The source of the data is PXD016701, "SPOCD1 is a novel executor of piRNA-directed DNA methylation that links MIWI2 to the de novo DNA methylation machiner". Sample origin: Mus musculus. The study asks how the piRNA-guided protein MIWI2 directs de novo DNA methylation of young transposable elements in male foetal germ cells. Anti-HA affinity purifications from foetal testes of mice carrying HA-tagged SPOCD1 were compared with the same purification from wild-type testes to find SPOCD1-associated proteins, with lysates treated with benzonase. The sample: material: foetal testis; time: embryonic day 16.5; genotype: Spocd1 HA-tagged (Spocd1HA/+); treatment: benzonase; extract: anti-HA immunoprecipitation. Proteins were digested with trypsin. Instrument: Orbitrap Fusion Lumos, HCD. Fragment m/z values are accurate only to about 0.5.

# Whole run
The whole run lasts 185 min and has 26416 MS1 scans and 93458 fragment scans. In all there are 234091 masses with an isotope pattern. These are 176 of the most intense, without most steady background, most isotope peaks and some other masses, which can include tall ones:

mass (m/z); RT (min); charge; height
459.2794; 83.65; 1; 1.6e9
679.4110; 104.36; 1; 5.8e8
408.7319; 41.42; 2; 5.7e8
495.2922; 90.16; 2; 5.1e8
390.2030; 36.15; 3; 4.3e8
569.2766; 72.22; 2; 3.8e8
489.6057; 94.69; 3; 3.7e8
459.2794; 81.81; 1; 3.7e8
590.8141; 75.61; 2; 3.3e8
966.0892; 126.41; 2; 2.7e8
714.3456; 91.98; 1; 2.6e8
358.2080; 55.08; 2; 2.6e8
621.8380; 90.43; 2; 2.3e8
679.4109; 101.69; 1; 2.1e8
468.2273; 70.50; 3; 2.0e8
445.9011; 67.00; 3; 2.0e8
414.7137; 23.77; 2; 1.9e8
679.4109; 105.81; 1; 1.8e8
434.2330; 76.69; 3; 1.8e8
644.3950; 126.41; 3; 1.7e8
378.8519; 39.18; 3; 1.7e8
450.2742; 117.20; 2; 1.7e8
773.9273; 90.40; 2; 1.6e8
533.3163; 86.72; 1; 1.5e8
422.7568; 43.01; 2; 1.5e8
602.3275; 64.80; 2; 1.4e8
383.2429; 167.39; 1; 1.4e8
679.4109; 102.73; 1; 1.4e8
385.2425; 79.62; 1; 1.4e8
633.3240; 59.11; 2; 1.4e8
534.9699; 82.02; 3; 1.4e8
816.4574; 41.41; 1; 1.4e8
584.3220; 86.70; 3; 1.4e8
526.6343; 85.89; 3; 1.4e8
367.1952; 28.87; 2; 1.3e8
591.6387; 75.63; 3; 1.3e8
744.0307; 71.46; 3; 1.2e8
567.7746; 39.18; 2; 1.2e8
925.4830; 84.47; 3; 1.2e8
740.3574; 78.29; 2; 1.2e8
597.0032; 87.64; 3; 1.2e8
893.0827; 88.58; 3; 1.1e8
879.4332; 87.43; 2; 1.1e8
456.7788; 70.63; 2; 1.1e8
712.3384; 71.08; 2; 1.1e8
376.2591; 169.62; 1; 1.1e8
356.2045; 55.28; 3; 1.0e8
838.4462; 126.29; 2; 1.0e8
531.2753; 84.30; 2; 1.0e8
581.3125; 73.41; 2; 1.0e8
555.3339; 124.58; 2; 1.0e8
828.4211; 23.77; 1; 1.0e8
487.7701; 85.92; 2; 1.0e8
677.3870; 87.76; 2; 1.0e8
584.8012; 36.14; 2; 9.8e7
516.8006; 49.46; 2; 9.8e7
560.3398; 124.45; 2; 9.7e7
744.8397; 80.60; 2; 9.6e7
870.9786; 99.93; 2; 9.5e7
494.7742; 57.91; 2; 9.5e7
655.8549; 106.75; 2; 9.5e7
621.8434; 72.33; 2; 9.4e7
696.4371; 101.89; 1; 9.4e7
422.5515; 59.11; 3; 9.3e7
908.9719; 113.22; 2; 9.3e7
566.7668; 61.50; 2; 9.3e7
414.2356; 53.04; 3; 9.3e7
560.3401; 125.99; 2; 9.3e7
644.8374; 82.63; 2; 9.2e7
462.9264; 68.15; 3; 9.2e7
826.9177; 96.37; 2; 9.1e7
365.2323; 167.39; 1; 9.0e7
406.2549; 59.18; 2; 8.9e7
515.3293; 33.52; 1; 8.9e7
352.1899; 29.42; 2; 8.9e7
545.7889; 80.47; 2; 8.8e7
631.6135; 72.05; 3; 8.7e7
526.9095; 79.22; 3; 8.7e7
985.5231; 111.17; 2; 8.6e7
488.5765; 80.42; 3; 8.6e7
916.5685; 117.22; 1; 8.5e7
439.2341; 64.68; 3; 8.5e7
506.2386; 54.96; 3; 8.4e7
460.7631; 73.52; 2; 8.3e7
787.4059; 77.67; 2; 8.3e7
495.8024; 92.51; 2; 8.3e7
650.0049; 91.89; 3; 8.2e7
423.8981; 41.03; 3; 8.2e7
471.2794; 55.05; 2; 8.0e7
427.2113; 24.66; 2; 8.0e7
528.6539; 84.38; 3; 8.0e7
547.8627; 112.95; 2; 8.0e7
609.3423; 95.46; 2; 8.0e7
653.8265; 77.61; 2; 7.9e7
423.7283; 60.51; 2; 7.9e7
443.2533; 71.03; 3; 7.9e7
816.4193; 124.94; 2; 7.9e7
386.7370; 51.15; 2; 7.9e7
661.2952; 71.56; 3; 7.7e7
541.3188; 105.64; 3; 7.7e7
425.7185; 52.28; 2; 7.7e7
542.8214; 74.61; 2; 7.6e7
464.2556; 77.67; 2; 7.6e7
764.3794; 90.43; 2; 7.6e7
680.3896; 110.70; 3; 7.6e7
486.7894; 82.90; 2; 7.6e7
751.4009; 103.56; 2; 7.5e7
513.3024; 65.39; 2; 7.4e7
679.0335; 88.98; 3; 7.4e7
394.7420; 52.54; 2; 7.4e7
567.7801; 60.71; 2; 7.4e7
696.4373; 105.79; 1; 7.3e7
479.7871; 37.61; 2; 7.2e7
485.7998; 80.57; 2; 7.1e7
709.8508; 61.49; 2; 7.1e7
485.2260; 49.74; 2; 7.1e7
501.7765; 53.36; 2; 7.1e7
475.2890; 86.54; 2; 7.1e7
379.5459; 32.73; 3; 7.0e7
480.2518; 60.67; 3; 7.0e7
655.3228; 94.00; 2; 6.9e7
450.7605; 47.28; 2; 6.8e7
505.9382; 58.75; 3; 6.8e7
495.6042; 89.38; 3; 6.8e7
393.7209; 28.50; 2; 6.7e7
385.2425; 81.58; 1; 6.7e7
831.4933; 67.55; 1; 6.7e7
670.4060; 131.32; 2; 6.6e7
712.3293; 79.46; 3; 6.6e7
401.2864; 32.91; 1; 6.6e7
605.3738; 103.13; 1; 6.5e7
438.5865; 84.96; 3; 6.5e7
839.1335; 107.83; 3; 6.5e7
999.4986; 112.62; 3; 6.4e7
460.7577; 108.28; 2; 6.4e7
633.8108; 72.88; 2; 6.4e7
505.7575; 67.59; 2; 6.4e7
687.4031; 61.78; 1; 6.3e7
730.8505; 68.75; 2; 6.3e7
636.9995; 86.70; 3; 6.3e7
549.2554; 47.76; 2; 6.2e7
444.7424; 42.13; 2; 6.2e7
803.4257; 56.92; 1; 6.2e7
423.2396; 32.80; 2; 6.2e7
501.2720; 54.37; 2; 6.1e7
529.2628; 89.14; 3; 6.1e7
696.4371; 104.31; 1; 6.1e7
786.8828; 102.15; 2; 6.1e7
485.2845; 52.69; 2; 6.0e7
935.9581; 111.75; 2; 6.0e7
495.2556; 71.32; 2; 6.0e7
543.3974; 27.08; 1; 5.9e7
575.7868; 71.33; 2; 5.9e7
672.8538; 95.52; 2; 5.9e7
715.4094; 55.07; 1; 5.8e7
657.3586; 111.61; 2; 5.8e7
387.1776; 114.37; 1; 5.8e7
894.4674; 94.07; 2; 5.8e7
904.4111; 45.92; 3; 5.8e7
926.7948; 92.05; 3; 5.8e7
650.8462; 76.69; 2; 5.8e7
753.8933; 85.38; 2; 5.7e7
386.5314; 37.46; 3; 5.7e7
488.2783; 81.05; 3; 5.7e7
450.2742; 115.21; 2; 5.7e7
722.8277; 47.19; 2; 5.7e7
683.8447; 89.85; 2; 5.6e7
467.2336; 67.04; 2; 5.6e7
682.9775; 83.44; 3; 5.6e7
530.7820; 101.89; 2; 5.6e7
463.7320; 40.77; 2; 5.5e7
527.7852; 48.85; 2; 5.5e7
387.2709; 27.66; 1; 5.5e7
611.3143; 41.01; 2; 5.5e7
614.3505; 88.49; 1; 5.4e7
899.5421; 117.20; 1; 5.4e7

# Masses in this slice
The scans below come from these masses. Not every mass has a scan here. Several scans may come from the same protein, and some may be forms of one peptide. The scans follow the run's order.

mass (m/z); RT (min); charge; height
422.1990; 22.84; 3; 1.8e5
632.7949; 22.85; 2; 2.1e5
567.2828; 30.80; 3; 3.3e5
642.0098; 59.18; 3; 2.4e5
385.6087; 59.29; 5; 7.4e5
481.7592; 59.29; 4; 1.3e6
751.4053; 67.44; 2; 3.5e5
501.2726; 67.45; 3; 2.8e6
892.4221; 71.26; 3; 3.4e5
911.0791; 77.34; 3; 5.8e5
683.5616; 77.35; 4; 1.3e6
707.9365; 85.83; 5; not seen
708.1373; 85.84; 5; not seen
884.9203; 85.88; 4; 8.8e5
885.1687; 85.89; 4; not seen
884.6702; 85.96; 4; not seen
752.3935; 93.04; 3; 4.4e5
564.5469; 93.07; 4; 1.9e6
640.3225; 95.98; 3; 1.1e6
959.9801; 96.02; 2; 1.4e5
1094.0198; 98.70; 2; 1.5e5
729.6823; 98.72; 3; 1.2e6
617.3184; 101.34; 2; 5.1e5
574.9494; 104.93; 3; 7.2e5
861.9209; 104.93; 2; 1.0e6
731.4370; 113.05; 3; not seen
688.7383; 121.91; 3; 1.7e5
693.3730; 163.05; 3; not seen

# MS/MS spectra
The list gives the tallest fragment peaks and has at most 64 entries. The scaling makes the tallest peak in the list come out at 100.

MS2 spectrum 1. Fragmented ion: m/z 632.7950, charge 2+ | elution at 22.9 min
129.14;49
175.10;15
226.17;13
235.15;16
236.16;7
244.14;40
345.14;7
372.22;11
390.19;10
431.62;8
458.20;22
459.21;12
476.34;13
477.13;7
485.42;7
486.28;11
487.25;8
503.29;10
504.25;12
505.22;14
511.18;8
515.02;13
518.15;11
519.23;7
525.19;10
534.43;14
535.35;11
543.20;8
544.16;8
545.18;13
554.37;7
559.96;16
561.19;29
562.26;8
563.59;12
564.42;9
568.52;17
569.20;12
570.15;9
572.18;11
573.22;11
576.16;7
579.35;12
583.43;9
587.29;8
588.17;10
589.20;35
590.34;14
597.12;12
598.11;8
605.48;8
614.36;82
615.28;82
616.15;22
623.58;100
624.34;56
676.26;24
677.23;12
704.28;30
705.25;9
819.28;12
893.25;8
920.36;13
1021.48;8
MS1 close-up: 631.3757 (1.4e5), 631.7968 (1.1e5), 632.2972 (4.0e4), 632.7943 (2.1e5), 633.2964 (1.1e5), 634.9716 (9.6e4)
Candidate: KSETDN(deam)GC(cam)KPK, 0.98
Protein: Developmental pluripotency-associated protein 4 (Dppa4, Q8CCG4)
Peak annotations:
- 623.58: p-H2O++
- 129.14: y1-H2O
- 244.14: y2
- 589.20: y5
- 704.28: y6
- 561.19: b5
- 676.26: b6
- 590.34: y5 isotope
- 920.36: y8
- 226.17: y2-H2O
- 677.23: b6 isotope
- 819.28: y7
- 372.22: y3
- 525.19: y9++
- 705.25: y6 isotope
- 893.25: b8
- 562.26: b5 isotope
- 544.16: b5-NH3
- 543.20: b5-H2O
- 511.18: b9++
- 1021.48: b9
- 345.14: b3

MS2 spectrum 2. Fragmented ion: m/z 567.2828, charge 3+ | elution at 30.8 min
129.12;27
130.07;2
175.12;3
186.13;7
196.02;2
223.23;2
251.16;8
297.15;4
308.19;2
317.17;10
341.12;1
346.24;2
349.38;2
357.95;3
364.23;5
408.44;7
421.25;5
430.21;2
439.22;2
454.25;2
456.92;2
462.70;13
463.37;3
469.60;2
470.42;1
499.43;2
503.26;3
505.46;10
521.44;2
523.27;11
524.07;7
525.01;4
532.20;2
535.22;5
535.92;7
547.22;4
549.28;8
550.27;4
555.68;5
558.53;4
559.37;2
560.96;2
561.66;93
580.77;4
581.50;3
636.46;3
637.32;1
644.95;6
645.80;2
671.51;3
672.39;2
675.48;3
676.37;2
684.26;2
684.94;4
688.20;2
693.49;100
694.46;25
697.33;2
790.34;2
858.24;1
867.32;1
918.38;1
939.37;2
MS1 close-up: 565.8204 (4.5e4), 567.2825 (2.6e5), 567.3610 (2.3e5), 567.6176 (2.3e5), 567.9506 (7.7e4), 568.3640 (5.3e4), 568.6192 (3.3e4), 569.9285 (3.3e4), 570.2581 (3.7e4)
Candidate: EGKPQDTETPGQTRR, 0.99
Protein: Developmental pluripotency-associated protein 4 (Dppa4, Q8CCG4)
Peak annotations:
- 693.49: y12++
- 561.66: p-H2O+++
- 462.70: y12+++
- 523.27: y9++ or b5-NH3
- 505.46: y13+++
- 408.44: y7++
- 644.95: y11++
- 580.77: y10++
- 297.15: b3-H2O
- 175.12: y1

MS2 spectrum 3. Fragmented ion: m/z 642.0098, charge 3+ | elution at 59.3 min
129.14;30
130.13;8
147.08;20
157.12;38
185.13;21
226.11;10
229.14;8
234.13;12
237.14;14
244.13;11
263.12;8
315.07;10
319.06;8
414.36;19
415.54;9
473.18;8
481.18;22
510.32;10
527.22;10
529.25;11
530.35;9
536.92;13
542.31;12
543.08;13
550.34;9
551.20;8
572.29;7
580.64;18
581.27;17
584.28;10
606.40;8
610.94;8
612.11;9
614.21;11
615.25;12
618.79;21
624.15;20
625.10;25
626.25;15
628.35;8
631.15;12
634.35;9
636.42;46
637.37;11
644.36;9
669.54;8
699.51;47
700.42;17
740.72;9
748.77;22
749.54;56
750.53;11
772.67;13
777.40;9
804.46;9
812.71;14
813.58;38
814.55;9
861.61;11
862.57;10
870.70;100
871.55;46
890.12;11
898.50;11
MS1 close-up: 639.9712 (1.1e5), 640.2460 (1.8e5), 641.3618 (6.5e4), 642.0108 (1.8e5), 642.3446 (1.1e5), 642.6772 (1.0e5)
Candidate: ALDKVFRPETKEEFSK, 0.99
Protein: 3 beta-hydroxysteroid dehydrogenase/Delta 5-->4-isomerase type 1 (Hsd3b1, P24815)
Peak annotations:
- 870.70: y14++
- 699.51: y11++
- 636.42: p-H2O+++
- 157.12: a2
- 129.14: y1-H2O
- 748.77: y12++
- 185.13: b2
- 147.08: y1
- 772.67: b13++
- 234.13: y2
- 527.22: b5
- 510.32: y4

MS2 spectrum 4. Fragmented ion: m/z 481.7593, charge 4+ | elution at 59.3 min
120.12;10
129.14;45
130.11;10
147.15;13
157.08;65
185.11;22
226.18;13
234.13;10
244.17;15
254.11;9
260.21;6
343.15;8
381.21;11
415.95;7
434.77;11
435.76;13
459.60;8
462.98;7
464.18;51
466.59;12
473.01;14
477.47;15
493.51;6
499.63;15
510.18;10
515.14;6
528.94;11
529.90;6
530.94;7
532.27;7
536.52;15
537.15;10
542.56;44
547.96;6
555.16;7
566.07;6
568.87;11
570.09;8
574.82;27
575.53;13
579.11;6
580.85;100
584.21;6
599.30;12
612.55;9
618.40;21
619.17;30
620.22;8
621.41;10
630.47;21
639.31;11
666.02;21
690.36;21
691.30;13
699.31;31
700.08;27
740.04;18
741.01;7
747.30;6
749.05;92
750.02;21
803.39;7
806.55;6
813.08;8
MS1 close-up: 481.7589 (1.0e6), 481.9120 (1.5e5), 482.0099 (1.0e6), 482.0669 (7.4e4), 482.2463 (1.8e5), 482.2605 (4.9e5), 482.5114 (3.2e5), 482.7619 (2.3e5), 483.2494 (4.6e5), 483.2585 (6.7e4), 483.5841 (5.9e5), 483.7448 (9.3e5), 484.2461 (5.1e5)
Same neutral mass as scan 3, at another charge and at about the same time. Recurring here: scan 3's b2, y1, y2, y4, y11++ and y12++.
Candidate: ALDKVFRPETKEEFSK, 0.99
Protein: 3 beta-hydroxysteroid dehydrogenase/Delta 5-->4-isomerase type 1 (Hsd3b1, P24815)
Peak annotations:
- 580.85: y14+++
- 749.05: y12++
- 157.08: a2
- 464.18: b8++
- 129.14: y1-H2O
- 542.56: y13+++
- 699.31: y11++
- 185.11: b2
- 499.63: y8++ or y12+++
- 477.47: p-H2O++++
- 147.15: y1
- 381.21: y3
- 639.31: y5
- 528.94: b9++
- 434.77: y7++
- 510.18: y4
- 234.13: y2
- 120.12: imm. F
- 813.08: y13++
- 415.95: b7++
- 547.96: y9++

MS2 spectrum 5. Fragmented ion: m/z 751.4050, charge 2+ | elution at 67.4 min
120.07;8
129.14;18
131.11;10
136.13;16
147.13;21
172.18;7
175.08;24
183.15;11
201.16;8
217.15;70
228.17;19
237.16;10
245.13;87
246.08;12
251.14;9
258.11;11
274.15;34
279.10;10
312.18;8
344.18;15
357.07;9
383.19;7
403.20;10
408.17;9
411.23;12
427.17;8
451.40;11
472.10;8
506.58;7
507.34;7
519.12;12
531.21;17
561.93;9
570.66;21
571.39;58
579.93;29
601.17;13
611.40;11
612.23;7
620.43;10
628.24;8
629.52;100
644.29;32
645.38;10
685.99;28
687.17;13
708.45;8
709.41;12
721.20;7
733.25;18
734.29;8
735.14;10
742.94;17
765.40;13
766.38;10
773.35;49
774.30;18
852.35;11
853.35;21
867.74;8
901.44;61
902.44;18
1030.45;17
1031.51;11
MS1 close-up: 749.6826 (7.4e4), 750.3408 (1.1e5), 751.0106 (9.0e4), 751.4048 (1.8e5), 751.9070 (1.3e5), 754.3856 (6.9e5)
Candidate: MLVQEKELQEVR, 0.99
Protein: 3 beta-hydroxysteroid dehydrogenase/Delta 5-->4-isomerase type 1 (Hsd3b1, P24815)
Peak annotations:
- 629.52: y10++
- 245.13: b2
- 217.15: a2
- 901.44: y7
- 773.35: y6
- 274.15: y2
- 644.29: y5
- 579.93: y9++
- 685.99: y11++
- 175.08: y1
- 902.44: y7 isotope
- 774.30: y6 isotope
- 531.21: y4
- 1030.45: y8
- 344.18: b3
- 601.17: b5
- 451.40: y7++
- 1031.51: y8 isotope
- 645.38: y5 isotope
- 403.20: y3
- 472.10: b4

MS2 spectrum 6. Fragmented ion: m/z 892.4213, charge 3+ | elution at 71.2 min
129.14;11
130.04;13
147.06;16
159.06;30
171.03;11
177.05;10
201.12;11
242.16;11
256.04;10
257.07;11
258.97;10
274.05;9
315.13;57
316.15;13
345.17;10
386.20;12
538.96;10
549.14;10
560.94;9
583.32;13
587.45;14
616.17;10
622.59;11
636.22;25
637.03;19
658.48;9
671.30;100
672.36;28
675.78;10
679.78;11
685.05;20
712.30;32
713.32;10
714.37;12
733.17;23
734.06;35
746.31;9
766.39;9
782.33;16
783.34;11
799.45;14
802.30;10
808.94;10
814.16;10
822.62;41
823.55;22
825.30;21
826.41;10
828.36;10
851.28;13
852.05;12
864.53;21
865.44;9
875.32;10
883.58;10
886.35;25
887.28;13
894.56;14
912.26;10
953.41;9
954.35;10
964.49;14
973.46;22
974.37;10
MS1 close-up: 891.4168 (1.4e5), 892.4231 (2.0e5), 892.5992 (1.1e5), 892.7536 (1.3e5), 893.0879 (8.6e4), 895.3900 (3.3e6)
Candidate: WSAEEPKEEVELQM(ox)SSQPSTAPAK, 0.99
Protein: Developmental pluripotency-associated protein 4 (Dppa4, Q8CCG4)
Peak annotations:
- 671.30: y7
- 315.13: y3
- 159.06: imm. W
- 672.36: y7 isotope
- 973.46: y10
- 147.06: y1
- 782.33: y8-NH3
- 799.45: y8
- 130.04: y1-NH3
- 386.20: y4
- 714.37: b12++
- 256.04: b2-H2O
- 828.36: b7
- 345.17: b3
- 974.37: y10 isotope
- 274.05: b2
- 746.31: y14++

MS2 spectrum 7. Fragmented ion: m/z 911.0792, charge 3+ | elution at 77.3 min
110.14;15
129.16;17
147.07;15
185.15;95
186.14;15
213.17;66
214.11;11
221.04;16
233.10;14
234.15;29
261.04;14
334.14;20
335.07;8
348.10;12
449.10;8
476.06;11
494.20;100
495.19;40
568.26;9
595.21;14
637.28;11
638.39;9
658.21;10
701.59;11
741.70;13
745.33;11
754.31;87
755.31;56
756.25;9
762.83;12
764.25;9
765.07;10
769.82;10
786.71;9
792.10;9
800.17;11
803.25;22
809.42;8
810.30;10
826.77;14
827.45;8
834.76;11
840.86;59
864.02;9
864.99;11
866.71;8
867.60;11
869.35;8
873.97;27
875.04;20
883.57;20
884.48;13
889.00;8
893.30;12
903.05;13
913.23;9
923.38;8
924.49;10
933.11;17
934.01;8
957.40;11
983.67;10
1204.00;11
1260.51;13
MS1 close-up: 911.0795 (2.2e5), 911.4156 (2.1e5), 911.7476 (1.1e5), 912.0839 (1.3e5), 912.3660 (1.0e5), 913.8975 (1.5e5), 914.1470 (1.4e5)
Candidate: IVLN(deam)GHEEQNHESTWSDPYPYSK, 0.90
Protein: 3 beta-hydroxysteroid dehydrogenase/Delta 5-->4-isomerase type 1 (Hsd3b1, P24815)
Peak annotations:
- 494.20: y4
- 185.15: a2
- 754.31: y6
- 213.17: b2
- 840.86: y21+++
- 495.19: y4 isotope
- 234.15: y2
- 110.14: imm. H
- 147.07: y1
- 1260.51: y21++
- 893.30: b8
- 637.28: b11++
- 701.59: b12++
- 745.33: b13++ or y18+++
- 764.25: b7 or y19+++
- 568.26: b10++
- 869.35: y7
- 827.45: b21-H2O+++

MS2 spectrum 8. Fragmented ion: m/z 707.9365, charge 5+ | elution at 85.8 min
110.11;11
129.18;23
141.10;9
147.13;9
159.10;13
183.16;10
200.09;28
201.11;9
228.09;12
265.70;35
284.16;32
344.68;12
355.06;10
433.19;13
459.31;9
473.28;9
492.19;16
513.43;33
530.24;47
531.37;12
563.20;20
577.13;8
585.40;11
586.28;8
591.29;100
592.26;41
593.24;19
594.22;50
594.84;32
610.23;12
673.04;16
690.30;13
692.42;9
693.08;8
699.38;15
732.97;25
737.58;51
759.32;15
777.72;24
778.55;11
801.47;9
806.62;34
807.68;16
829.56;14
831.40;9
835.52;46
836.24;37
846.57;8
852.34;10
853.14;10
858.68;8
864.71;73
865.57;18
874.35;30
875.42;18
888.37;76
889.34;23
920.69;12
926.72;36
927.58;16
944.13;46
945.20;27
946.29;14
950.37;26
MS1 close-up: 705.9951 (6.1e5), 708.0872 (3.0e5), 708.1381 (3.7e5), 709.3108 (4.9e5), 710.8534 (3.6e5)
Candidate: KYEAVPADASSSSEVKGEMWC(cam)VVHGTSLPGNSR, 0.99
Protein: Developmental pluripotency-associated protein 4 (Dppa4, Q8CCG4)
Peak annotations:
- 591.29: b5
- 888.37: y9
- 864.71: y24+++
- 530.24: y5
- 835.52: y23+++
- 944.13: y17++
- 592.26: b5 isotope
- 926.72: y26+++
- 265.70: y5++
- 806.62: y22+++
- 513.43: y10++
- 874.35: b8
- 950.37: y27+++
- 889.34: y9 isotope
- 875.42: b8 isotope
- 492.19: b4
- 759.32: b7
- 159.10: imm. W
- 433.19: y4
- 344.68: b6++
- 531.37: y5 isotope
- 110.11: imm. H
- 692.42: y13++
- 831.40: y8
- 473.28: b9++

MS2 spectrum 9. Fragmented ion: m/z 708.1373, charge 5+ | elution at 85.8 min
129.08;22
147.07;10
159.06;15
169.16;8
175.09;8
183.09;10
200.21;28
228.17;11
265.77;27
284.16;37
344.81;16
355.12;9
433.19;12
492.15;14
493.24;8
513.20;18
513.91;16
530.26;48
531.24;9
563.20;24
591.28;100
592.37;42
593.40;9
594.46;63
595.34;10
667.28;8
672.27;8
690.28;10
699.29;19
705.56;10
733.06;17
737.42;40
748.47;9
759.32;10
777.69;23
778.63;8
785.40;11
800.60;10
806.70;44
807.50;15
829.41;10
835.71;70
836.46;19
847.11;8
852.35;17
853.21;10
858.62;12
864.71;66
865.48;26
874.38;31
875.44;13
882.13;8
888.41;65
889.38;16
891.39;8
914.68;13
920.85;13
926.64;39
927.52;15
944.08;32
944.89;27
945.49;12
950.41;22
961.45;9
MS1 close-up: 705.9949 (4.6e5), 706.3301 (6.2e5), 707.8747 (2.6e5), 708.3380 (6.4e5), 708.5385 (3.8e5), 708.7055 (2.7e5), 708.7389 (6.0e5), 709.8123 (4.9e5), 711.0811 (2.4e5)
Candidate: KYEAVPADASSSSEVKGEMWC(cam)VVHGTSLPGNSR at M+1, 0.99
Protein: Developmental pluripotency-associated protein 4 (Dppa4, Q8CCG4)
Peak annotations:
- 591.28: b5
- 835.71: y23+++
- 864.71: y24+++
- 888.41: y9
- 530.26: y5
- 806.70: y22+++
- 592.37: b5 isotope
- 926.64: y26+++
- 944.08: y17++
- 874.38: b8
- 265.77: y5++
- 513.20: y5-NH3 or y10++
- 889.38: y9 isotope
- 344.81: b6++
- 159.06: imm. W
- 492.15: b4
- 875.44: b8 isotope
- 945.49: b9
- 433.19: y4
- 785.40: y14++
- 705.56: y19+++
- 759.32: b7
- 531.24: y5 isotope
- 175.09: y1

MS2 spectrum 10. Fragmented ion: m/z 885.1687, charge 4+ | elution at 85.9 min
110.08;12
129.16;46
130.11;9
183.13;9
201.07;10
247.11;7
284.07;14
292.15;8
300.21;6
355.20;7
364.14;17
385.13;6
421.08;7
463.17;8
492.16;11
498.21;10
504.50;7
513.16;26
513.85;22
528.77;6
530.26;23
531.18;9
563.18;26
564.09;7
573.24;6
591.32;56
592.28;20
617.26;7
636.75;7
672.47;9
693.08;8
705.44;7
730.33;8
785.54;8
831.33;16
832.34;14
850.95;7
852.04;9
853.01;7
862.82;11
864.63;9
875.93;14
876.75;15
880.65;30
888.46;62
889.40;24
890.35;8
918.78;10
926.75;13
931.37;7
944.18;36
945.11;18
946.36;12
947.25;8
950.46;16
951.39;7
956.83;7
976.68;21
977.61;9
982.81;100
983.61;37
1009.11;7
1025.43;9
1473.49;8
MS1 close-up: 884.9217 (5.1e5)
Candidate: KYEAVPADASSSSEVKGEMWC(cam)VVHGTSLPGNSR at M+2, 0.99
Protein: Developmental pluripotency-associated protein 4 (Dppa4, Q8CCG4)
Peak annotations:
- 982.81: y28+++
- 888.46: y9
- 591.32: b5
- 944.18: y17++
- 513.16: y5-NH3 or y10++
- 889.40: y9 isotope
- 530.26: y5
- 592.28: b5 isotope
- 950.46: y27+++
- 831.33: y8
- 926.75: y26+++
- 110.08: imm. H
- 492.16: b4
- 918.78: b18++
- 1025.43: y10
- 672.47: y18+++
- 531.18: y5 isotope
- 864.63: y24+++
- 292.15: b2
- 730.33: y7
- 1473.49: y28++
- 785.54: y14++
- 705.44: y19+++
- 421.08: b3
- 850.95: y15++
- 247.11: b4++
- 573.24: b5-H2O

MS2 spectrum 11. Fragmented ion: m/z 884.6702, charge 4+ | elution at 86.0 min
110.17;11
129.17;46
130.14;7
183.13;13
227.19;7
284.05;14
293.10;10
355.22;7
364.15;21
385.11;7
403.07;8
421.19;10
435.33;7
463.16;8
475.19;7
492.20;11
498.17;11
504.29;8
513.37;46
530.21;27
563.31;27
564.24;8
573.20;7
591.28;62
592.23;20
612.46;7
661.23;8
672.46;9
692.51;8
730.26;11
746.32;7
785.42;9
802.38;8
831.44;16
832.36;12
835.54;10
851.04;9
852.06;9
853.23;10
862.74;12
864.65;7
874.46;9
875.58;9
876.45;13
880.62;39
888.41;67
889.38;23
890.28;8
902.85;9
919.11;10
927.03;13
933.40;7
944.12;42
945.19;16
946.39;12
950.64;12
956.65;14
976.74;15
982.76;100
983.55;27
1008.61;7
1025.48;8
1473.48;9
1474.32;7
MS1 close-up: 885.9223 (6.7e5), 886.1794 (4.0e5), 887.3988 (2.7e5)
Same neutral mass as scan 8, in a different charge state and at about the same time. Shared peaks include scan 8's y5, y8, y9, y10++, y13++, y17++, y23+++ and y24+++.
Candidate: KYEAVPADASSSSEVKGEMWC(cam)VVHGTSLPGNSR, 0.99
Protein: Developmental pluripotency-associated protein 4 (Dppa4, Q8CCG4)
Peak annotations:
- 982.76: y28+++
- 888.41: y9
- 591.28: b5
- 513.37: y10++
- 944.12: y17++
- 530.21: y5
- 889.38: y9 isotope
- 592.23: b5 isotope
- 831.44: y8
- 492.20: b4
- 110.17: imm. H
- 730.26: y7
- 421.19: b3
- 835.54: y23+++
- 672.46: y18+++
- 851.04: y15++
- 1473.48: y28++
- 785.42: y14++
- 874.46: b8
- 1025.48: y10
- 692.51: y13++
- 403.07: b3-H2O
- 573.20: b5-H2O
- 864.65: y24+++
- 475.19: b4-NH3
- 612.46: y12++

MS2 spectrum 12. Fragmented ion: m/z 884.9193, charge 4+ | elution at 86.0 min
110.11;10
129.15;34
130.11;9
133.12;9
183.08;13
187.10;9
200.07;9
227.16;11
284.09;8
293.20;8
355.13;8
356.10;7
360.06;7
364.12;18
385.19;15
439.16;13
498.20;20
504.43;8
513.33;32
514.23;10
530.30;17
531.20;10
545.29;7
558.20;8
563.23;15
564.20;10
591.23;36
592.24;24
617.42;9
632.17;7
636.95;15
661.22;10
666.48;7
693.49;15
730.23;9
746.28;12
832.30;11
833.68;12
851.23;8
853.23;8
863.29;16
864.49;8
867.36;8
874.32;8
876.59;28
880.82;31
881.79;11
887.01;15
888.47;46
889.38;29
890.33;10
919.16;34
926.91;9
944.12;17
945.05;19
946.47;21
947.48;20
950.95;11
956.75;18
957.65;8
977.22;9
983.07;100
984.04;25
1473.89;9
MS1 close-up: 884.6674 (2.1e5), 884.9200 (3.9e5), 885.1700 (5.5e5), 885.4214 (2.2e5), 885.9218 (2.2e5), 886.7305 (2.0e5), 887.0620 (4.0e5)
Candidate: KYEAVPADASSSSEVKGEMWC(cam)VVHGTSLPGNSR at M+1, 0.85
Protein: Developmental pluripotency-associated protein 4 (Dppa4, Q8CCG4)
Peak annotations:
- 888.47: y9
- 591.23: b5
- 513.33: y10++
- 889.38: y9 isotope
- 944.12: y17++
- 530.30: y5
- 563.23: a5 or y11++
- 110.11: imm. H
- 730.23: y7
- 874.32: b8
- 504.43: y10-H2O++
- 666.48: y18-H2O+++

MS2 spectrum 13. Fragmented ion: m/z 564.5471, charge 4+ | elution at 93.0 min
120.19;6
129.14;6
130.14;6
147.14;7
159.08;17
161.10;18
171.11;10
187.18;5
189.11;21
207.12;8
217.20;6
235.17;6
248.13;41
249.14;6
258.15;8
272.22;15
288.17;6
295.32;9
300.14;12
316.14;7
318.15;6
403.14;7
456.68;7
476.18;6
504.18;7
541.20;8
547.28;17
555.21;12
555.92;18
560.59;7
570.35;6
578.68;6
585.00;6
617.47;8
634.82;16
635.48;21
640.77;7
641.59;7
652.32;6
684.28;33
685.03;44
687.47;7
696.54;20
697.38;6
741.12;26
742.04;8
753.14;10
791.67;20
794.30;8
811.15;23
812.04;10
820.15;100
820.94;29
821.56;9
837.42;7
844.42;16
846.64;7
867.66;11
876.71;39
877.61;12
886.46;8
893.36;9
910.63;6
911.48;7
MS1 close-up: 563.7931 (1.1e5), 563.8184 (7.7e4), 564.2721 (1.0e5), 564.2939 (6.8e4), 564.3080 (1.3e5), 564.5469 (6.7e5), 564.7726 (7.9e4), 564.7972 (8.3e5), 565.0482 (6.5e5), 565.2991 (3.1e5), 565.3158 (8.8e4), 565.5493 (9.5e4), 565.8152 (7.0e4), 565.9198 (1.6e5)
Candidate: TSEWIGTIVEQHREILDTK, 0.99
Protein: 3 beta-hydroxysteroid dehydrogenase/Delta 5-->4-isomerase type 1 (Hsd3b1, P24815)
Peak annotations:
- 820.15: y14++
- 248.13: y2
- 876.71: y15++
- 684.28: y11++
- 741.12: y12++
- 811.15: y14-H2O++
- 189.11: b2
- 791.67: y13++
- 161.10: a2
- 159.08: imm. W
- 547.28: y14+++
- 634.82: y10++
- 300.14: b3-H2O
- 867.66: y15-H2O++
- 171.11: b2-H2O
- 295.32: y5++
- 617.47: b5
- 147.14: y1
- 504.18: b4
- 318.15: b3
- 129.14: y1-H2O
- 570.35: y9++

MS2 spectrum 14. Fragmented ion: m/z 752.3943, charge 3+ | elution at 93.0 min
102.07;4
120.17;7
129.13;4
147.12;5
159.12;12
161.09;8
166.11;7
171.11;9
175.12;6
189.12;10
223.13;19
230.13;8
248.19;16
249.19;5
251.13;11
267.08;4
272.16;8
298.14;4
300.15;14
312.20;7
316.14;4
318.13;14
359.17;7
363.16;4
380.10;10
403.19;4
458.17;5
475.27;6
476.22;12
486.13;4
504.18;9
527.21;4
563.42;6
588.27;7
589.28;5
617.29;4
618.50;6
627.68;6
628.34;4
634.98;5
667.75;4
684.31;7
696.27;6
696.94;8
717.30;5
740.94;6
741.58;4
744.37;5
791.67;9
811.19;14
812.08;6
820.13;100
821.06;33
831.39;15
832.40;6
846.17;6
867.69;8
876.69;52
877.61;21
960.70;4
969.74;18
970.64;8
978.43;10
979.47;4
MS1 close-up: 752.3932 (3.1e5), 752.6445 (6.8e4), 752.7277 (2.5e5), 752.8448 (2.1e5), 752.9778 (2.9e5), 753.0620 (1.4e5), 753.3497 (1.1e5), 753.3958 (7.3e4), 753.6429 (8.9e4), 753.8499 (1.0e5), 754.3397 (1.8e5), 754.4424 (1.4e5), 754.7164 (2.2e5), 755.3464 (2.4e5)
Same neutral mass as scan 13, at another charge and at about the same time. Recurring here: scan 13's b5, y1, y2, y10++, y12++, y13++, y14++ and y15++.
Candidate: TSEWIGTIVEQHREILDTK, 0.99
Protein: 3 beta-hydroxysteroid dehydrogenase/Delta 5-->4-isomerase type 1 (Hsd3b1, P24815)
Peak annotations:
- 820.13: y14++
- 876.69: y15++
- 969.74: y16++
- 248.19: y2
- 318.13: b3
- 300.15: b3-H2O
- 476.22: y4 or a4
- 159.12: imm. W
- 189.12: b2
- 504.18: b4
- 791.67: y13++
- 171.11: b2-H2O
- 230.13: y2-H2O
- 867.69: y15-H2O++
- 161.09: a2
- 740.94: y12++
- 147.12: y1
- 634.98: y10++
- 617.29: b5
- 129.13: y1-H2O
- 363.16: y3

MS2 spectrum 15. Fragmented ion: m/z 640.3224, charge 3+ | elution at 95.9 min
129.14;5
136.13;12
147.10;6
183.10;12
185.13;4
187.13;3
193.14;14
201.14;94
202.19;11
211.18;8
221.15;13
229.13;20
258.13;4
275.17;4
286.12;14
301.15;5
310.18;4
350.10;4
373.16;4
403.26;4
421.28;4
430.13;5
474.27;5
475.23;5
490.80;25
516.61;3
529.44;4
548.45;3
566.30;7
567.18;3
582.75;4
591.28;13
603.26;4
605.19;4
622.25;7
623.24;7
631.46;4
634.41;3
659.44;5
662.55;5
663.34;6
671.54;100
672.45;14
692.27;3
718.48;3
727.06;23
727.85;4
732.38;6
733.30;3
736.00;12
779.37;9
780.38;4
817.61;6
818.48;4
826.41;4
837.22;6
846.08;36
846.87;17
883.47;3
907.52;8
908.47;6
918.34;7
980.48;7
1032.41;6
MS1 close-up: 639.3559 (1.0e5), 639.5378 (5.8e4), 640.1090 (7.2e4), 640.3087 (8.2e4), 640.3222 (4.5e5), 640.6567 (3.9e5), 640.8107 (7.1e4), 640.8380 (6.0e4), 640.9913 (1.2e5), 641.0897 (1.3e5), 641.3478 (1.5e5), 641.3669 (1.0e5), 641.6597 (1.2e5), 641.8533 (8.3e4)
Candidate: DLGYEPLVNWEEAKQK, 0.99
Protein: 3 beta-hydroxysteroid dehydrogenase/Delta 5-->4-isomerase type 1 (Hsd3b1, P24815)
Peak annotations:
- 671.54: y11++
- 201.14: a2
- 846.08: y14++
- 727.06: y12-H2O++
- 229.13: b2
- 286.12: b3
- 136.13: imm. Y
- 736.00: y12++
- 211.18: b2-H2O
- 566.30: y9++
- 918.34: y7
- 732.38: y6
- 147.10: y1
- 817.61: y13++
- 1032.41: y8
- 474.27: y4
- 603.26: y5
- 403.26: y3
- 275.17: y2
- 733.30: y6 isotope

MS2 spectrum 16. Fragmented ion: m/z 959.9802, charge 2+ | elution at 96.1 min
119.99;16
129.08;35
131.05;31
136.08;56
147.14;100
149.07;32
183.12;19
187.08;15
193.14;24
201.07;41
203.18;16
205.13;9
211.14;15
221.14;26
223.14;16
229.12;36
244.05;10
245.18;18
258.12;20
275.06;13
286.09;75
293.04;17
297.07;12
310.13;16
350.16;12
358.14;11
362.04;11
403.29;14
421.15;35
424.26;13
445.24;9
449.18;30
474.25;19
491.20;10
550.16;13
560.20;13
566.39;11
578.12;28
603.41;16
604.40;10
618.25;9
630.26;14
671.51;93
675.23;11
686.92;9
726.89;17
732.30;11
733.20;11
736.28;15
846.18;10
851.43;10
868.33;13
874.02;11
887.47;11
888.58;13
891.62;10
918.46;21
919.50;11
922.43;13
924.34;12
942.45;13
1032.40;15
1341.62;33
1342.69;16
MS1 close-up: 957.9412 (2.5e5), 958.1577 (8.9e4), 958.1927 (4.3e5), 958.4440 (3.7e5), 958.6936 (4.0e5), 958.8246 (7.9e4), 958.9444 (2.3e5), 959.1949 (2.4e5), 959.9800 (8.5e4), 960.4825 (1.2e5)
Same neutral mass as scan 15, in a different charge state and at about the same time. Recurring here: scan 15's y4, y5, y6, y7, y8, y9++, y11++ and y14++.
Candidate: DLGYEPLVNWEEAKQK, 0.99
Protein: 3 beta-hydroxysteroid dehydrogenase/Delta 5-->4-isomerase type 1 (Hsd3b1, P24815)
Peak annotations:
- 147.14: y1
- 671.51: y11++
- 286.09: b3
- 136.08: imm. Y
- 201.07: a2
- 229.12: b2
- 421.15: a4
- 129.08: y1-H2O
- 1341.62: y11
- 449.18: b4
- 578.12: b5
- 918.46: y7
- 258.12: a3 or y2-NH3
- 474.25: y4
- 603.41: y5
- 1342.69: y11 isotope
- 1032.40: y8
- 211.14: b2-H2O
- 403.29: y3
- 275.06: y2
- 560.20: b5-H2O
- 550.16: a5
- 732.30: y6
- 887.47: b8
- 919.50: y7 isotope
- 675.23: b6
- 566.39: y9++
- 846.18: y14++

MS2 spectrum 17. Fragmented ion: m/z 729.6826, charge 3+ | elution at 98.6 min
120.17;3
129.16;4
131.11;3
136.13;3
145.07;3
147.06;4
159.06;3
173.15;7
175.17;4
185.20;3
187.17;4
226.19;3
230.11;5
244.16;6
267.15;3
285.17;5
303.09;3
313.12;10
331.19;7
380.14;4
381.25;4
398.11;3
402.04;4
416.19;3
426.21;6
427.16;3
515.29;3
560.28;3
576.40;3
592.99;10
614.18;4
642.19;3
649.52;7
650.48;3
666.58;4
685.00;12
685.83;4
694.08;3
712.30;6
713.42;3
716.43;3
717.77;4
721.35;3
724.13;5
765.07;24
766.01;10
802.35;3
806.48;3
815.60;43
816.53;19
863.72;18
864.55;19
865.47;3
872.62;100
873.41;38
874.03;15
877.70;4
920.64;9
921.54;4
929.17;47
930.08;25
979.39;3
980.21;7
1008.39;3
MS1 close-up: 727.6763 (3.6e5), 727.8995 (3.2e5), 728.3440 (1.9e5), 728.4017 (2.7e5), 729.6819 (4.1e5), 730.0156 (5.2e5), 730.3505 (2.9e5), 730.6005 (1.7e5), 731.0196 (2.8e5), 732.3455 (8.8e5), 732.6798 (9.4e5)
Candidate: N(deam)GGTLNTC(cam)ALRPMYIYGER, 0.95
Protein: 3 beta-hydroxysteroid dehydrogenase/Delta 5-->4-isomerase type 1 (Hsd3b1, P24815)
Peak annotations:
- 872.62: y14++
- 929.17: y15++
- 815.60: y13++
- 765.07: y12++
- 863.72: y14-H2O++
- 685.00: y11++
- 313.12: b4-H2O
- 592.99: y9++
- 331.19: b4
- 173.15: b2
- 649.52: y10++
- 426.21: b5-H2O
- 230.11: b3
- 175.17: y1
- 145.07: a2
- 136.13: imm. Y
- 802.35: b8-NH3

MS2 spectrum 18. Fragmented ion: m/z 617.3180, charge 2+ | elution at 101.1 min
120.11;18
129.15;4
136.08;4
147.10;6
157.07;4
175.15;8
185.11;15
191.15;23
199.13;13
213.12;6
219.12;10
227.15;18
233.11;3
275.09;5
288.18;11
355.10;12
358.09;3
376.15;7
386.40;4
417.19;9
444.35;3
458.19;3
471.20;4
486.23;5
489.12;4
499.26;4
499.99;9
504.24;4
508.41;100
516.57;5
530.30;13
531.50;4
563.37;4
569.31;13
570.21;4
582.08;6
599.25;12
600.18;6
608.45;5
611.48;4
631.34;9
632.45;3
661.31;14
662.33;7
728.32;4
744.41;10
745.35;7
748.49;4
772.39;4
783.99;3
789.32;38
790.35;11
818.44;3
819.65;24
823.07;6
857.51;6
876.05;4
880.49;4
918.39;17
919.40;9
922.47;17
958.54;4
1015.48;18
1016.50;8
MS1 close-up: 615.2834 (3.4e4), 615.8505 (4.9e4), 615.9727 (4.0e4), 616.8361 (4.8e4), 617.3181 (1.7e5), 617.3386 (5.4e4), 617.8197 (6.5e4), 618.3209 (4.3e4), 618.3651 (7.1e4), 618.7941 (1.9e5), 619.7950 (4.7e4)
Candidate: AFPEQMLELR, 0.99
Protein: Developmental pluripotency-associated protein 4 (Dppa4, Q8CCG4)
Peak annotations:
- 508.41: y8++
- 789.32: y6
- 191.15: a2
- 1015.48: y8
- 120.11: imm. F
- 918.39: y7
- 661.31: y5
- 530.30: y4
- 790.35: y6 isotope
- 288.18: y2 or a3
- 219.12: b2
- 919.40: y7 isotope
- 417.19: y3
- 175.15: y1
- 1016.50: y8 isotope
- 662.33: y5 isotope
- 608.45: p-H2O++
- 772.39: y6-NH3
- 531.50: y4 isotope
- 157.07: y1-H2O

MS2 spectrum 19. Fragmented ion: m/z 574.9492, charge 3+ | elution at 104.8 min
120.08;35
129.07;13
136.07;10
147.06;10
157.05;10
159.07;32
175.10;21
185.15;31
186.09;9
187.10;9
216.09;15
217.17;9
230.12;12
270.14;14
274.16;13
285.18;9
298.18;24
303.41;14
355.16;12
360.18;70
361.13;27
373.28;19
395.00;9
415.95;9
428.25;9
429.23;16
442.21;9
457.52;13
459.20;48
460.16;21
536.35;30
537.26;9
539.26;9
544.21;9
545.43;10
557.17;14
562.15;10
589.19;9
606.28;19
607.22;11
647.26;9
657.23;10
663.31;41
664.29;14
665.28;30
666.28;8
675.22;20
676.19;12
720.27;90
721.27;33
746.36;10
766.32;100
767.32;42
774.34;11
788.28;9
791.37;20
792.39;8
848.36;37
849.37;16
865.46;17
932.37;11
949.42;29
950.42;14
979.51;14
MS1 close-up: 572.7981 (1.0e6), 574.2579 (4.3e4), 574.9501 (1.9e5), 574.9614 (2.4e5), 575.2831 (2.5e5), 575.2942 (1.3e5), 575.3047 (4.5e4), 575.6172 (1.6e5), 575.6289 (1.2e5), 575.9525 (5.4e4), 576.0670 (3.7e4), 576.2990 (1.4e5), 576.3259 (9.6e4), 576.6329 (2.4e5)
Candidate: AGWSC(cam)LVTGAGGFVGQR, 0.99
Protein: 3 beta-hydroxysteroid dehydrogenase/Delta 5-->4-isomerase type 1 (Hsd3b1, P24815)
Peak annotations:
- 720.27: y7
- 360.18: y3
- 459.20: y4
- 663.31: y6
- 848.36: y9
- 120.08: imm. F
- 721.27: y7 isotope
- 159.07: imm. W
- 949.42: y10
- 175.10: y1
- 460.16: y4 isotope
- 675.22: b6
- 791.37: y8
- 606.28: y5
- 429.23: b8-H2O++
- 849.37: y9 isotope
- 950.42: y10 isotope
- 664.29: y6 isotope
- 129.07: b2
- 230.12: y4++
- 932.37: b9
- 774.34: b7
- 746.36: a7
- 157.05: y1-H2O
- 657.23: b6-H2O
- 562.15: b5
- 442.21: y4-NH3
- 647.26: a6
- 792.39: y8 isotope

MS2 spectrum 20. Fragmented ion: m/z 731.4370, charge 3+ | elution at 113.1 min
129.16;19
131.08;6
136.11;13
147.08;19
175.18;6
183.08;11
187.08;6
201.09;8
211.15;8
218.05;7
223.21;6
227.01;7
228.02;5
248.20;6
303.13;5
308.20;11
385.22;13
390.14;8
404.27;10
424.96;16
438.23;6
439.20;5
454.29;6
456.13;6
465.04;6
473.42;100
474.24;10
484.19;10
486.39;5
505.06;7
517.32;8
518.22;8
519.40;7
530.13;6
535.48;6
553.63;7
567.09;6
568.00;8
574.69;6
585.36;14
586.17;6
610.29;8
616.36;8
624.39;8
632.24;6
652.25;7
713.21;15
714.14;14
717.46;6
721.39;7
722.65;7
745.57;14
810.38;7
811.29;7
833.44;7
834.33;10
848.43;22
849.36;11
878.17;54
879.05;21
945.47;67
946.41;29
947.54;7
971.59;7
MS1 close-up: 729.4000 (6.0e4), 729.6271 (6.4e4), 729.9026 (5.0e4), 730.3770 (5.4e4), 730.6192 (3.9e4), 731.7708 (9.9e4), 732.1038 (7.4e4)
Candidate: KVPIPPIPEYLPPVNLIHR, 0.99
Protein: Developmental pluripotency-associated protein 4 (Dppa4, Q8CCG4)
Peak annotations:
- 473.42: y8++
- 945.47: y8
- 878.17: y15++
- 946.41: y8 isotope
- 848.43: y7
- 424.96: y7++ or y3
- 745.57: b7
- 136.11: imm. Y
- 308.20: b3-NH3
- 849.36: y7 isotope
- 517.32: b5-H2O
- 568.00: b10++
- 624.39: b11++
- 652.25: y5
- 721.39: b13++
- 971.59: b9
- 175.18: y1
- 438.23: b4
- 535.48: b5
- 632.24: b6
- 486.39: b9++

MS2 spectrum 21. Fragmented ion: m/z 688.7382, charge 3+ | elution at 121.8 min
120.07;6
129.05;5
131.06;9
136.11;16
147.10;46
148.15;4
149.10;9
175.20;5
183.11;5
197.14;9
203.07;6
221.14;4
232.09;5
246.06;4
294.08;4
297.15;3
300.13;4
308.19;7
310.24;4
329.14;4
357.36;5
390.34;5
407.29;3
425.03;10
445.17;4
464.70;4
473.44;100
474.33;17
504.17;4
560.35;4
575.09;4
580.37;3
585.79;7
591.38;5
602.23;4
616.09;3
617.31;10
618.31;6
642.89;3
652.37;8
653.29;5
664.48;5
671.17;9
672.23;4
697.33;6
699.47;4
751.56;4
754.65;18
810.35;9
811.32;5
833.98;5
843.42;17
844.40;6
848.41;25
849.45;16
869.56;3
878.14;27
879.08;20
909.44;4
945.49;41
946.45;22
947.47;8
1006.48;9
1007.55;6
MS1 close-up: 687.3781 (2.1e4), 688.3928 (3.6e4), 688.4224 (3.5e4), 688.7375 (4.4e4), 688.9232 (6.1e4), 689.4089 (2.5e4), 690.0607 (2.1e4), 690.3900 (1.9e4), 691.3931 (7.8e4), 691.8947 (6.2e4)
Against scan 20, this peptide measures about 128.10 Da lighter. Shared peaks include that scan's y5, y7, y8, y8++ and y15++. Shifted by that mass, divided by the ion's charge: scan 20's b4 to 310.24 (b3 here), b5 to 407.29 (b4 here), b7 to 617.31 (b6 here), b9 to 843.42 (b8 here), b11++ to 560.35 (b10++ here).
Candidate: VPIPPIPEYLPPVNLIHR, 0.99
Protein: Developmental pluripotency-associated protein 4 (Dppa4, Q8CCG4)
Peak annotations:
- 473.44: y8++
- 945.49: y8
- 878.14: y15++
- 848.41: y7
- 946.45: y8 isotope
- 843.42: b8
- 136.11: imm. Y
- 849.45: y7 isotope
- 617.31: b6
- 425.03: y7++ or y3
- 1006.48: b9
- 197.14: b2
- 652.37: y5
- 1007.55: b9 isotope
- 844.40: b8 isotope
- 310.24: b3
- 294.08: y2-H2O
- 560.35: b10++
- 407.29: b4

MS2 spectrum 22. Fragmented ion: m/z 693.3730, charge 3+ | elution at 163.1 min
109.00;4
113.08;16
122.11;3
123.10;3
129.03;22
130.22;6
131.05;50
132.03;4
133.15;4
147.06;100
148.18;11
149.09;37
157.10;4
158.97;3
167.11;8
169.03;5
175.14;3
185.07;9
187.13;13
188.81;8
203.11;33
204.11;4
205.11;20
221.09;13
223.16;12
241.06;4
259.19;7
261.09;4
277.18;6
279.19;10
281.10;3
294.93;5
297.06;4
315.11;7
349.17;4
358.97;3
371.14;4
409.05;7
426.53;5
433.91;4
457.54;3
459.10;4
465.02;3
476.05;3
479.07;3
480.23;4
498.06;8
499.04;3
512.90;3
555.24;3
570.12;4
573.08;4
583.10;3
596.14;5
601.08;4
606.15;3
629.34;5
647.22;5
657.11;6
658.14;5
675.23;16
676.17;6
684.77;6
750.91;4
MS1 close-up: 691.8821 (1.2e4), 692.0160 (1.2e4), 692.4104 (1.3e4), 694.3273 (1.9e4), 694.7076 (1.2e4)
Candidate: unassigned

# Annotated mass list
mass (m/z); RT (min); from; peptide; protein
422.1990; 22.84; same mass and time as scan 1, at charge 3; KSETDN(deam)GC(cam)KPK; Dppa4
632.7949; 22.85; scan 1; KSETDN(deam)GC(cam)KPK; Dppa4
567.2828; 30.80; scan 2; EGKPQDTETPGQTRR; Dppa4
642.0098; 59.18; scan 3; ALDKVFRPETKEEFSK; Hsd3b1
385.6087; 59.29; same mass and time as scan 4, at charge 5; ALDKVFRPETKEEFSK; Hsd3b1
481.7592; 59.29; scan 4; ALDKVFRPETKEEFSK; Hsd3b1
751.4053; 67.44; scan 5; MLVQEKELQEVR; Hsd3b1
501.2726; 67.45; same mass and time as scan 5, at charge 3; MLVQEKELQEVR; Hsd3b1
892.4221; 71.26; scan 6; WSAEEPKEEVELQM(ox)SSQPSTAPAK; Dppa4
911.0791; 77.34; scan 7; IVLN(deam)GHEEQNHESTWSDPYPYSK; Hsd3b1
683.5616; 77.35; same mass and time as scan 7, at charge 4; IVLN(deam)GHEEQNHESTWSDPYPYSK; Hsd3b1
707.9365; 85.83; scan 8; KYEAVPADASSSSEVKGEMWC(cam)VVHGTSLPGNSR; Dppa4
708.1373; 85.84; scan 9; KYEAVPADASSSSEVKGEMWC(cam)VVHGTSLPGNSR at M+1; Dppa4
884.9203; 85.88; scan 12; KYEAVPADASSSSEVKGEMWC(cam)VVHGTSLPGNSR at M+1; Dppa4
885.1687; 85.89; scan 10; KYEAVPADASSSSEVKGEMWC(cam)VVHGTSLPGNSR at M+2; Dppa4
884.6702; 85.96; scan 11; KYEAVPADASSSSEVKGEMWC(cam)VVHGTSLPGNSR; Dppa4
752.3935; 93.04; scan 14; TSEWIGTIVEQHREILDTK; Hsd3b1
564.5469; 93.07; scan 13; TSEWIGTIVEQHREILDTK; Hsd3b1
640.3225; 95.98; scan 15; DLGYEPLVNWEEAKQK; Hsd3b1
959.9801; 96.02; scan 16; DLGYEPLVNWEEAKQK; Hsd3b1
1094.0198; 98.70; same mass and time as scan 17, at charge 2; N(deam)GGTLNTC(cam)ALRPMYIYGER; Hsd3b1
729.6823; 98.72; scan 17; N(deam)GGTLNTC(cam)ALRPMYIYGER; Hsd3b1
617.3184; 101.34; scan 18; AFPEQMLELR; Dppa4
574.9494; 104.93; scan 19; AGWSC(cam)LVTGAGGFVGQR; Hsd3b1
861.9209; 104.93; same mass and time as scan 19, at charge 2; AGWSC(cam)LVTGAGGFVGQR; Hsd3b1
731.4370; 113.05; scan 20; KVPIPPIPEYLPPVNLIHR; Dppa4
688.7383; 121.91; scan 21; VPIPPIPEYLPPVNLIHR; Dppa4
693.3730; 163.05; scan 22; not assigned; -

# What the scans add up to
- Scans 1, 2, 6, 8, 9, 10, 11, 12, 18, 20 and 21: 7 peptides of Developmental pluripotency-associated protein 4 (Dppa4, Q8CCG4). These scans cover residues 9-32, 42-86, 115-124 and 205-237 of its 296 residues.
- Scans 3, 4, 5, 7, 13, 14, 15, 16, 17 and 19: 7 peptides of 3 beta-hydroxysteroid dehydrogenase/Delta 5-->4-isomerase type 1 (Hsd3b1, P24815). These scans cover residues 2-18, 22-49, 137-159, 176-194 and 337-371 of its 373 residues.